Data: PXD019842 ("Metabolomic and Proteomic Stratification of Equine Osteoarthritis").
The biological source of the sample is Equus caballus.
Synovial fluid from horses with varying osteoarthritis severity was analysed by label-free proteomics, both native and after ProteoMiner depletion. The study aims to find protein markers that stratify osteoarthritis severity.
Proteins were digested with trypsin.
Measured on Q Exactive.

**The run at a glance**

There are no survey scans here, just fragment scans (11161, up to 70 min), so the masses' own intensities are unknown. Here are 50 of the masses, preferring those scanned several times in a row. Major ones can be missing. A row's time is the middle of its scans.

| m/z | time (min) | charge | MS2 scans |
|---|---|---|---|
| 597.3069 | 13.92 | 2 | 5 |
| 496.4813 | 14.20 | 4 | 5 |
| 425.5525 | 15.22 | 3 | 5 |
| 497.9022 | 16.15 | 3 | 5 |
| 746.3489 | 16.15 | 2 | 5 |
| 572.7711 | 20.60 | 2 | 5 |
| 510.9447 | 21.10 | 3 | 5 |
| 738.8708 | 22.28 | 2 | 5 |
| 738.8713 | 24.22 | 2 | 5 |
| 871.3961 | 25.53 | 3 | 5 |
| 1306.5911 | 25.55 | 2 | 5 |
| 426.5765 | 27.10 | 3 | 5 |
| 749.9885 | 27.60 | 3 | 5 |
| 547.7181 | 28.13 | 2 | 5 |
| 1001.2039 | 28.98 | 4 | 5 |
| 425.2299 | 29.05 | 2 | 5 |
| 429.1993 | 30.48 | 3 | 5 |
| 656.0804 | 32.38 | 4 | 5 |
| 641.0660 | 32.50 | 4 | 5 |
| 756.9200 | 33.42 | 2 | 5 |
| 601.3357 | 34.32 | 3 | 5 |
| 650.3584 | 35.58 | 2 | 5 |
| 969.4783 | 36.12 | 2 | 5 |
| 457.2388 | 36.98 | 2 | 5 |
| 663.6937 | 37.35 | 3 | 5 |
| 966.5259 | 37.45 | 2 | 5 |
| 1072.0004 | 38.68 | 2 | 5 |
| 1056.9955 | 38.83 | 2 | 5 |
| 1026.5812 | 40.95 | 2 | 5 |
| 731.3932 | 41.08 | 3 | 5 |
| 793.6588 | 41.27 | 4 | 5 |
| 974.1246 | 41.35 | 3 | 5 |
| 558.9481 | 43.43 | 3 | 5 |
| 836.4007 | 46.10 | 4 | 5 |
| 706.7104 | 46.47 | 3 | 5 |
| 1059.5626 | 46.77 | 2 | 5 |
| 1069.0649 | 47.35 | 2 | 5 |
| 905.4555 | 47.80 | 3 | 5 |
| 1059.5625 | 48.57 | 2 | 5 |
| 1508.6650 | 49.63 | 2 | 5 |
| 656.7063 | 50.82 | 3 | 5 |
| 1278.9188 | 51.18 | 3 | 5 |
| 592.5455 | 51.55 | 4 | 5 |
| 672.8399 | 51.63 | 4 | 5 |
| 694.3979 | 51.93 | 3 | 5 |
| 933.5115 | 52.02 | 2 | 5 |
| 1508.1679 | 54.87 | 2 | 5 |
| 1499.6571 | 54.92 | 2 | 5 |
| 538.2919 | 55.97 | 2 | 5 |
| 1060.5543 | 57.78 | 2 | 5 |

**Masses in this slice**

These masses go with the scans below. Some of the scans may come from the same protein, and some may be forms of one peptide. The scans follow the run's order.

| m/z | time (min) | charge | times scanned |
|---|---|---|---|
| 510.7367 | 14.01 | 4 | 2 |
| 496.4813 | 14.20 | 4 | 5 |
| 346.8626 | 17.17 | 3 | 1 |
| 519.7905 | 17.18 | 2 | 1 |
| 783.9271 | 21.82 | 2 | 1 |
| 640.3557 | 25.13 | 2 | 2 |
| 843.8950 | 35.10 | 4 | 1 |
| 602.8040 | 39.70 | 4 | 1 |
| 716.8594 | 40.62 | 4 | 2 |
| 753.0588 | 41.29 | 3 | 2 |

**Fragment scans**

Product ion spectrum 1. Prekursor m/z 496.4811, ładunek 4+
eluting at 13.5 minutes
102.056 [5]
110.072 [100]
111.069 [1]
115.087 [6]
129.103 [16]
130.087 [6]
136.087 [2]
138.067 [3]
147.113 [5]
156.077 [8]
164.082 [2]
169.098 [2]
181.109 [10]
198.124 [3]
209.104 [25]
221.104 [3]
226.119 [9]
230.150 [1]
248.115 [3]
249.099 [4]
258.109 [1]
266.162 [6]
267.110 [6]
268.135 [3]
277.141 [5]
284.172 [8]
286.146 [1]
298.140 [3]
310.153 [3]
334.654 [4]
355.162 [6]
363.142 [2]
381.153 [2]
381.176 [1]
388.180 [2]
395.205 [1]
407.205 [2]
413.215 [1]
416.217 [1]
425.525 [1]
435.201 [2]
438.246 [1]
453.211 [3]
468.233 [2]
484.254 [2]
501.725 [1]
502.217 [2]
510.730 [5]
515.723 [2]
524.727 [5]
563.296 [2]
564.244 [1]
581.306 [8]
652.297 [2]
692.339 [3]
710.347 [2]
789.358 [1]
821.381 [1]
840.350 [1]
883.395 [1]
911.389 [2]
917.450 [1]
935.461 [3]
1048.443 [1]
Best candidate: HATKDDNEHPQEPAEHK (99%)
Ions assigned:
y(1) 147.11
y(2) 284.17
y(3) 413.22
y(4) 484.25
y(5) 581.31
y(6) 710.35
y(8) 935.46
y(8) 2+ 468.23
b(2) 209.10
b(3) 310.15
b(4) 438.25
b(5) 2+ 277.14
b(6) 2+ 334.65
b(8) 911.39
b(9) 1048.44
b(9) 2+ 524.73
y(1)-H2O 129.10
y(1)-NH3 130.09
y(2)-H2O 266.16
y(3)-H2O 395.21
y(5)-H2O 563.30
y(6)-H2O 692.34
y(7)-NH3 821.38
y(8)-H2O 917.45
b(5)-H2O 2+ 268.14
b(9)-H2O 2+ 515.72
b(10)-H2O 2+ 564.24
a(2) 181.11
a(8) 883.40
internal PA 169.10
internal PQ-CO 198.12
internal PQ 226.12
internal TK 230.15
internal EH-H2O 249.10
internal QE 258.11
internal EH 267.11
internal EPA 298.14
internal PQE 355.16
internal NEH-H2O 363.14
internal NEH 381.15
internal ATKD 416.22
internal PAEH 435.20
internal PQEPAE 652.30
E immonium 102.06
H immonium 110.07

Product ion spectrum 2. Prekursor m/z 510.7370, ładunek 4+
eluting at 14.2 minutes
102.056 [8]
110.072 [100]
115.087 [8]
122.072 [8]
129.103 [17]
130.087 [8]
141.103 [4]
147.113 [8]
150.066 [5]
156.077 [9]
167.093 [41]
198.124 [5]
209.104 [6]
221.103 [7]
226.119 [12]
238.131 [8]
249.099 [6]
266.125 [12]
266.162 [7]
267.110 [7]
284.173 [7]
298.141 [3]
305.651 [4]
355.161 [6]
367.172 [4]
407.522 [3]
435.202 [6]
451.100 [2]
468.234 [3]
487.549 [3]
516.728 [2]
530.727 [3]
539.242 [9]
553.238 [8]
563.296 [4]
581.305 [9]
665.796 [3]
Best candidate: H(cam)ATKDDNEHPQEPAEHK (35%) / (cam)-HATKDDNEHPQEPAEHK (35%)
The doubt is over which residue is modified.
Ions assigned (first sequence):
y(1) 147.11
y(2) 284.17
y(5) 581.31
y(8) 2+ 468.23
b(2) 266.13
b(3) 367.17
b(5) 2+ 305.65
b(9) 2+ 553.24
b(11) 2+ 665.80
y(1)-H2O 129.10
y(1)-NH3 130.09
y(2)-H2O 266.16
y(5)-H2O 563.30
a(1) 167.09
a(2) 238.13
internal PQ-CO 198.12
internal PQ 226.12
internal EH-H2O 249.10
internal EH 267.11
internal EPA 298.14
internal PQE 355.16
internal PAEH 435.20
E immonium 102.06
H immonium 110.07

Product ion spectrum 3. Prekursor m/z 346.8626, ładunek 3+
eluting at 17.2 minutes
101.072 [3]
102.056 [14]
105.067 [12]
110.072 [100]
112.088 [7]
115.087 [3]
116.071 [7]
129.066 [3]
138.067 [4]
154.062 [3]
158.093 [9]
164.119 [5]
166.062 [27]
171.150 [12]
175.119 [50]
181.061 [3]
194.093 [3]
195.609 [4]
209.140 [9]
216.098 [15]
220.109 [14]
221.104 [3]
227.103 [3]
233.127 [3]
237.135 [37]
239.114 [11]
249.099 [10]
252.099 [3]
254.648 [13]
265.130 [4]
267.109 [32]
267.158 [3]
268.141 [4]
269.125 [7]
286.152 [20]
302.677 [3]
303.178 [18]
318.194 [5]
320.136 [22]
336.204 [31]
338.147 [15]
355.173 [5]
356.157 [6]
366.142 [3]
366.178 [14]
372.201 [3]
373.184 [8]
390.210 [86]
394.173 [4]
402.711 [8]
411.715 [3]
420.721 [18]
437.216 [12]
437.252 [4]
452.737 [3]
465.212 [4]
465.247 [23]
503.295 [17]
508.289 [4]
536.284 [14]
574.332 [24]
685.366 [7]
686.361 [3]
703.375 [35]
Best candidate: VVHEALSQR (99%)
Ions assigned:
y(1) 175.12
y(2) 303.18
y(3) 390.21
y(3) 2+ 195.61
y(4) 503.30
y(5) 574.33
y(6) 703.38
y(7) 2+ 420.72
b(3) 336.20
b(4) 465.25
b(4) 2+ 233.13
b(5) 536.28
y(1)-NH3 158.09
y(2)-NH3 286.15
y(3)-H2O 372.20
y(3)-NH3 373.18
y(6)-H2O 685.37
y(7)-H2O 2+ 411.72
b(3)-H2O 318.19
a(2) 171.15
a(4) 437.25
a(5) 508.29
internal VH-CO 209.14
internal SQ 216.10
internal VH 237.14
internal HE-CO 239.11
internal HE-H2O 249.10
internal HE 267.11
internal HEA-H2O 320.14
internal HEA 338.15
internal VHE 366.18
internal VHEA 437.22
Q immonium 101.07
E immonium 102.06
H immonium 110.07
R-NH3 immonium 112.09

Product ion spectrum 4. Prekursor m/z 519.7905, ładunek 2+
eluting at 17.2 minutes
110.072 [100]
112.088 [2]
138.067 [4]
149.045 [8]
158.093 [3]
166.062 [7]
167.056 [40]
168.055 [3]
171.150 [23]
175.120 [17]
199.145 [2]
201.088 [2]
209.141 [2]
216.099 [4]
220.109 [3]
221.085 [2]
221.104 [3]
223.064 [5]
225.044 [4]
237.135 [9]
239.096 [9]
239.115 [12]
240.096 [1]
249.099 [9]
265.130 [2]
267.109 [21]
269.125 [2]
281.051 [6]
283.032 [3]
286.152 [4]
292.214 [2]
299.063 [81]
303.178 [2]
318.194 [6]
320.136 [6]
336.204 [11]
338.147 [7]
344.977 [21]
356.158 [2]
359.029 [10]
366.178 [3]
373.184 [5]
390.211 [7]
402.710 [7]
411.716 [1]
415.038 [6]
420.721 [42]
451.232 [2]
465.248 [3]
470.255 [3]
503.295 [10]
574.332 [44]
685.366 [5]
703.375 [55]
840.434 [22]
Same neutral mass as scan 3, in a different charge state and at about the same time. Recurring here: that scan's b(4), y(1), y(2), y(3), y(4), y(5), y(6) and y(7) 2+.
Best candidate: VVHEALSQR (99%)
Ions assigned:
y(1) 175.12
y(2) 303.18
y(3) 390.21
y(4) 503.30
y(5) 574.33
y(6) 703.38
y(7) 840.43
y(7) 2+ 420.72
y(8) 2+ 470.26
b(2) 199.15
b(3) 336.20
b(4) 465.25
y(1)-NH3 158.09
y(2)-NH3 286.15
y(3)-NH3 373.18
y(6)-H2O 685.37
y(7)-H2O 2+ 411.72
b(3)-H2O 318.19
a(2) 171.15
internal EA 201.09
internal VH-CO 209.14
internal SQ 216.10
internal VH 237.14
internal HE-CO 239.12
internal HE-H2O 249.10
internal HE 267.11
internal HEA-H2O 320.14
internal HEA 338.15
internal VHE 366.18
internal HEAL 451.23
H immonium 110.07
R-NH3 immonium 112.09

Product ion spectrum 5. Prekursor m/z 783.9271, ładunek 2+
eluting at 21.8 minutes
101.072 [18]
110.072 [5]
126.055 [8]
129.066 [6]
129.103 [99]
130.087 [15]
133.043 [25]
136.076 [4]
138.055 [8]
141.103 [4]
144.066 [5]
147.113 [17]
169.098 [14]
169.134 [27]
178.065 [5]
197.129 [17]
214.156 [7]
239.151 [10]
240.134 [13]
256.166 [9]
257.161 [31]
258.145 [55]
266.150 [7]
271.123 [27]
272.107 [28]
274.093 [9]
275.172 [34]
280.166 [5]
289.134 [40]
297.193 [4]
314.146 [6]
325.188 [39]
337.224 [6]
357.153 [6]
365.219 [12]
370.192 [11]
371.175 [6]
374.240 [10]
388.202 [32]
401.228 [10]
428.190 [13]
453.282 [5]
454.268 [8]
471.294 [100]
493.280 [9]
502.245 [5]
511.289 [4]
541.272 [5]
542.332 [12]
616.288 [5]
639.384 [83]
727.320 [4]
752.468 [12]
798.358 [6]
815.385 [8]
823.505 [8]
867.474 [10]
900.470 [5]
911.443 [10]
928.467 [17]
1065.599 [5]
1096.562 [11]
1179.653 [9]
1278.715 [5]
Best candidate: C(cam)KVNNQALPAPVQK (99%)
Ions assigned:
y(1) 147.11
y(2) 275.17
y(3) 374.24
y(4) 471.29
y(5) 542.33
y(6) 639.38
y(7) 752.47
y(8) 823.51
y(10) 1065.60
y(11) 1179.65
y(12) 1278.72
b(2) 289.13
b(3) 388.20
b(4) 502.25
b(5) 616.29
b(7) 815.39
b(8) 928.47
b(10) 1096.56
y(1)-H2O 129.10
y(1)-NH3 130.09
y(2)-H2O 257.16
y(2)-NH3 258.15
y(4)-H2O 453.28
y(4)-NH3 454.27
b(2)-H2O 271.12
b(2)-NH3 272.11
b(3)-H2O 370.19
b(3)-NH3 371.18
b(6)-NH3 727.32
b(7)-NH3 798.36
b(8)-NH3 911.44
a(1) 133.04
a(8) 900.47
internal PA-CO 141.10
internal PA 169.10
internal PV-CO 169.13
internal PV 197.13
internal PAP 266.15
internal NQA 314.15
internal PVQ 325.19
internal NNQ 357.15
internal PAPV 365.22
internal NNQA 428.19
internal PAPVQ 493.28
Q immonium 101.07

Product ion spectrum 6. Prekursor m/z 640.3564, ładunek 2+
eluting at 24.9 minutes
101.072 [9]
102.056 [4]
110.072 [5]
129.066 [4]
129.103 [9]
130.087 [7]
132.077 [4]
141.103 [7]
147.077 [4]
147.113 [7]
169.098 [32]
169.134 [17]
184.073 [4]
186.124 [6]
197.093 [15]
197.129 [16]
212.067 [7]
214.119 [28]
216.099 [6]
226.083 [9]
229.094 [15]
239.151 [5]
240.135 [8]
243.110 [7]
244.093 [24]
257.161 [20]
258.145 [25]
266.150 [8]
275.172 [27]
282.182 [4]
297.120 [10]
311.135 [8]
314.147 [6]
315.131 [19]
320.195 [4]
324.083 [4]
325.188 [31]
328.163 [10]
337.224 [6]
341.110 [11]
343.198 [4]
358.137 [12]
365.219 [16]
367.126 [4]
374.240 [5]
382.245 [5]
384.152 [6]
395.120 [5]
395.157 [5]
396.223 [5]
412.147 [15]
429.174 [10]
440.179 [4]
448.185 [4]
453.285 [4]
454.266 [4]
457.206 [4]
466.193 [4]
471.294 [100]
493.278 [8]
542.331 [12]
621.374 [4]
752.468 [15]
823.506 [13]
Compared with scan 5, this peptide measures about 287.14 Da lighter. The peaks in common include scan 5's y(1), y(2), y(3), y(4), y(5), y(7) and y(8).
Best candidate: VNNQ(deam)ALPAPVQK (98%)
Ions assigned:
y(1) 147.11
y(2) 275.17
y(3) 374.24
y(4) 471.29
y(5) 542.33
y(6) 2+ 320.20
y(7) 752.47
y(8) 823.51
b(2) 214.12
b(3) 328.16
b(4) 457.21
y(1)-H2O 129.10
y(1)-NH3 130.09
y(2)-H2O 257.16
y(2)-NH3 258.15
y(4)-H2O 453.29
y(4)-NH3 454.27
b(2)-NH3 197.09
b(3)-NH3 311.14
b(4)-NH3 440.18
a(2) 186.12
internal PA-CO 141.10
internal PA 169.10
internal PV-CO 169.13
internal PV 197.13
internal NQ(deam)-CO 216.10
internal NN 229.09
internal NQ(deam) 244.09
internal PAP 266.15
internal ALP 282.18
internal NQ(deam)A 315.13
internal PVQ 325.19
internal NNQ(deam) 358.14
internal PAPV 365.22
internal APVQ 396.22
internal NNQ(deam)A 429.17
internal PAPVQ 493.28
Q immonium 101.07

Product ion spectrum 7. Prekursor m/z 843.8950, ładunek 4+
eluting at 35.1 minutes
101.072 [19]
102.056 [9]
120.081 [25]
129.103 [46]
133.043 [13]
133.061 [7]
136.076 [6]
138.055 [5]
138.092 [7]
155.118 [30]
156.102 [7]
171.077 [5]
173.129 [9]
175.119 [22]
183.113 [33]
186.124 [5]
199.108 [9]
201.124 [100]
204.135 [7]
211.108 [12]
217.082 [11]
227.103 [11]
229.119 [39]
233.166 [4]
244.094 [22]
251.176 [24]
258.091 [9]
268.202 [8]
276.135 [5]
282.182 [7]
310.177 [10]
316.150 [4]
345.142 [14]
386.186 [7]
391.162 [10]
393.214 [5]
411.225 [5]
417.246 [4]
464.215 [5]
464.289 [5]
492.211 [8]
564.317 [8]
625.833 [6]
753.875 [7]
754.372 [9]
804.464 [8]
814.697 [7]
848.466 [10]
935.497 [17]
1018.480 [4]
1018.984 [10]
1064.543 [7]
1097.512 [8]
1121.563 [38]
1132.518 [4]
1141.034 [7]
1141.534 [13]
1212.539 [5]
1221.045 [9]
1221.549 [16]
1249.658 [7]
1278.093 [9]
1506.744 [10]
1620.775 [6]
Best candidate: EVVTDQFLC(cam)SGTGKDDNPC(cam)KGESGGAVFLER (99%)
Ions assigned:
y(1) 175.12
y(3) 417.25
y(4) 564.32
y(8) 848.47
y(9) 935.50
y(10) 1064.54
y(11) 1121.56
y(12) 1249.66
y(14) 1506.74
y(14) 2+ 753.88
y(15) 1620.78
y(19) 2+ 1018.48
y(21) 2+ 1097.51
y(22) 2+ 1141.03
y(23) 2+ 1221.05
b(2) 229.12
y(22)-NH3 2+ 1132.52
y(23)-NH3 2+ 1212.54
b(2)-H2O 211.11
b(3)-H2O 310.18
b(4)-H2O 411.23
a(1) 102.06
a(2) 201.12
internal GK 186.12
internal TD 217.08
internal DQ 244.09
internal PC(cam) 258.09
internal QF 276.14
internal VTD 316.15
internal TDQ 345.14
internal PC(cam)K 386.19
internal DQF 391.16
internal TDQF 492.21
Q immonium 101.07
F immonium 120.08
C(cam) immonium 133.04
y(14) 2+ isotope 754.37
y(19) 2+ isotope 1018.98
y(22) 2+ isotope 1141.53
y(23) 2+ isotope 1221.55

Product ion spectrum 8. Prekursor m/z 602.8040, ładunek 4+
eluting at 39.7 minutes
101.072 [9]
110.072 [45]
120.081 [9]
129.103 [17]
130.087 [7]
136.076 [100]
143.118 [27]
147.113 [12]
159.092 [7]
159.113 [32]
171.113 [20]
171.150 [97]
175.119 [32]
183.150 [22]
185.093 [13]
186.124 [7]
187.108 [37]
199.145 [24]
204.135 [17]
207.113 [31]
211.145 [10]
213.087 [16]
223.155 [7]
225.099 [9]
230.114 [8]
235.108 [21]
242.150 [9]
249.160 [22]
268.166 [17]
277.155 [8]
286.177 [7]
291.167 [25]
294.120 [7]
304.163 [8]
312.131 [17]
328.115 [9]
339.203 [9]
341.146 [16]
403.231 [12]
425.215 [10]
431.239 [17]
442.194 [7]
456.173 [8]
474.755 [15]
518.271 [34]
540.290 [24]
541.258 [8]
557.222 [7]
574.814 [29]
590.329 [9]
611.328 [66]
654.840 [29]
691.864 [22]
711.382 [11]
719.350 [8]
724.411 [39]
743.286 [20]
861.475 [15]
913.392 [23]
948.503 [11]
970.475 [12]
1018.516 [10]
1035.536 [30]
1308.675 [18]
Best candidate: DPDQTEGLGLAYLSSHIAHVER (99%)
Ions assigned:
y(1) 175.12
y(2) 304.16
y(3) 403.23
y(4) 540.29
y(5) 611.33
y(6) 724.41
y(7) 861.48
y(7) 2+ 431.24
y(8) 948.50
y(8) 2+ 474.76
y(9) 1035.54
y(9) 2+ 518.27
y(10) 2+ 574.81
y(12) 2+ 691.86
b(2) 213.09
b(3) 328.12
b(4) 456.17
b(5) 557.22
b(7) 743.29
b(9) 913.39
y(9)-NH3 1018.52
a(2) 185.09
internal GL-CO 143.12
internal GL 171.11
internal AY-CO 207.11
internal SH 225.10
internal QT 230.11
internal AY 235.11
internal GLA 242.15
internal YL-CO 249.16
internal YL 277.16
internal SSH-H2O 294.12
internal SSH 312.13
internal PDQ 341.15
internal LSSH 425.22
internal PDQT 442.19
Q immonium 101.07
H immonium 110.07
Y immonium 136.08

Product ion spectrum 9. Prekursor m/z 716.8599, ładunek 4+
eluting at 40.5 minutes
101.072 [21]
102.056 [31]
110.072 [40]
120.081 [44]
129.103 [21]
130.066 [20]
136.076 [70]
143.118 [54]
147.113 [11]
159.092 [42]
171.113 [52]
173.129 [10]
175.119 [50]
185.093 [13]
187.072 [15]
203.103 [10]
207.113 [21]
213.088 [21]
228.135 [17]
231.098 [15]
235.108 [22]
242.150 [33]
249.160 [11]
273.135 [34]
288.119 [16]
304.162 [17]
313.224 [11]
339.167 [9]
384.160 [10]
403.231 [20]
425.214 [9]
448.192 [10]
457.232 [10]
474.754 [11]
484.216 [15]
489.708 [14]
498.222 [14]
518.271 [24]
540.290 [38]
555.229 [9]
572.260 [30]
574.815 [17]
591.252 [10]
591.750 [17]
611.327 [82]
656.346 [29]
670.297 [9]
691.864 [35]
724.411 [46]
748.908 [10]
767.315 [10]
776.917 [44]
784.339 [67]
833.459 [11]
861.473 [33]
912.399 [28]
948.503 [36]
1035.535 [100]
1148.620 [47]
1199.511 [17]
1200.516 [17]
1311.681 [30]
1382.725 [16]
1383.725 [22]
Compared with scan 8, the neutral mass is about 456.22 Da heavier. Recurring here: scan 8's y(6), y(7), y(8), y(8) 2+, y(9), y(9) 2+, y(10) 2+ and y(12) 2+. Shifted by that mass: that scan's b(3) to 784.34 (b(6) here), b(4) to 912.40 (b(7) here), b(7) to 1199.51 (b(10) here).
Best candidate: NWRDPDQTEGLGLAYLSSHIAHVER (99%)
Ions assigned:
y(1) 175.12
y(2) 304.16
y(3) 403.23
y(4) 540.29
y(5) 611.33
y(6) 724.41
y(7) 861.47
y(8) 948.50
y(8) 2+ 474.75
y(9) 1035.54
y(9) 2+ 518.27
y(10) 1148.62
y(10) 2+ 574.82
y(11) 1311.68
y(11) 2+ 656.35
y(12) 1382.73
y(12) 2+ 691.86
y(14) 2+ 776.92
y(15) 2+ 833.46
b(3) 457.23
b(4) 572.26
b(6) 784.34
b(7) 912.40
b(10) 1199.51
b(4)-NH3 555.23
b(6)-NH3 767.32
b(6)-NH3 2+ 384.16
b(7)-NH3 2+ 448.19
b(8)-H2O 2+ 498.22
b(10)-H2O 2+ 591.25
b(10)-NH3 2+ 591.75
a(2) 273.14
internal GL-CO 143.12
internal GL 171.11
internal DP-CO 185.09
internal EG 187.07
internal TE-CO 203.10
internal AY-CO 207.11
internal DP 213.09
internal GLG 228.14
internal TE 231.10
internal AY 235.11
internal GLA 242.15
internal TEG 288.12
internal LSSH 425.21
internal RDPD 484.22
Q immonium 101.07
E immonium 102.06
H immonium 110.07
Y immonium 136.08
W immonium 159.09
b(10) isotope 1200.52
y(12) isotope 1383.73

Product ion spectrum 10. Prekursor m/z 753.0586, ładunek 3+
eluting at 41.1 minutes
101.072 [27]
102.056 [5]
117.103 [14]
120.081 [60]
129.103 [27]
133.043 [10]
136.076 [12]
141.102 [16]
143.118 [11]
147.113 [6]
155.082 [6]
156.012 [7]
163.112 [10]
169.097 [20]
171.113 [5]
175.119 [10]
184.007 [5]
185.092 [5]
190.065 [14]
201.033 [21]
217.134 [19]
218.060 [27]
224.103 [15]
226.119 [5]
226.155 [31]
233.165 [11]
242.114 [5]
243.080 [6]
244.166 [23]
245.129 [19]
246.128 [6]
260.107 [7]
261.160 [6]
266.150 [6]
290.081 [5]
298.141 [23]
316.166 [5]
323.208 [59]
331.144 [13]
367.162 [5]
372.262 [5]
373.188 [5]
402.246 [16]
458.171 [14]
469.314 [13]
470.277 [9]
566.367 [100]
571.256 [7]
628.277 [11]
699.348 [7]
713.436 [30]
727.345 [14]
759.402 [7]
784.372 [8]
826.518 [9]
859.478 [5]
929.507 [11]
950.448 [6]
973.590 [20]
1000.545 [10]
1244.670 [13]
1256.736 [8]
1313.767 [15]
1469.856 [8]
Best candidate: GC(cam)PAEC(cam)LGVGPSVFIFPPKPK (99%)
Ions assigned:
y(1) 147.11
y(2) 244.17
y(3) 372.26
y(4) 469.31
y(5) 566.37
y(6) 713.44
y(7) 826.52
y(8) 973.59
y(11) 1256.74
y(12) 1313.77
y(14) 1469.86
b(2) 218.06
y(1)-H2O 129.10
y(2)-H2O 226.16
a(2) 190.07
internal GPS-H2O 224.10
internal GPS 242.11
internal PAE 298.14
internal PPK 323.21
internal C(cam)LG 331.14
internal C(cam)PAE 458.17
internal FPPK 470.28
internal PAEC(cam)L 571.26
internal PAEC(cam)LG 628.28
E immonium 102.06
F immonium 120.08
C(cam) immonium 133.04

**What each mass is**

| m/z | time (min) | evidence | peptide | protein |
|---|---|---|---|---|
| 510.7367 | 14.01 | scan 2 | H(cam)ATKDDNEHPQEPAEHK (only a guess) | SERPINA1, if the peptide is right |
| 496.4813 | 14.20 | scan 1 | HATKDDNEHPQEPAEHK | SERPINA1 |
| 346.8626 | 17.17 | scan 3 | VVHEALSQR | IGHE |
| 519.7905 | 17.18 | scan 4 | VVHEALSQR | IGHE |
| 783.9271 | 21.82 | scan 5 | C(cam)KVNNQALPAPVQK | a variant or close relative of IGHM |
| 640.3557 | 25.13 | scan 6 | VNNQ(deam)ALPAPVQK | a variant or close relative of IGHM |
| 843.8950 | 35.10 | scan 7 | EVVTDQFLC(cam)SGTGKDDNPC(cam)KGESGGAVFLER | Complement C2 (A0A3Q2IDE0) |
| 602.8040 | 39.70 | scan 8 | DPDQTEGLGLAYLSSHIAHVER | GSN |
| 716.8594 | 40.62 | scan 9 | NWRDPDQTEGLGLAYLSSHIAHVER | GSN |
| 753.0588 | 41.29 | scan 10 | GC(cam)PAEC(cam)LGVGPSVFIFPPKPK | IGHM |

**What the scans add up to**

- Scans 5, 6 and 10: 3 peptides of Immunoglobulin heavy constant mu (IGHM, A0A5F5PLA4) or of its close relatives.
- Scans 8 and 9: 2 peptides of Gelsolin (GSN, Q28372). These scans cover residues 344-368 of its 731 residues.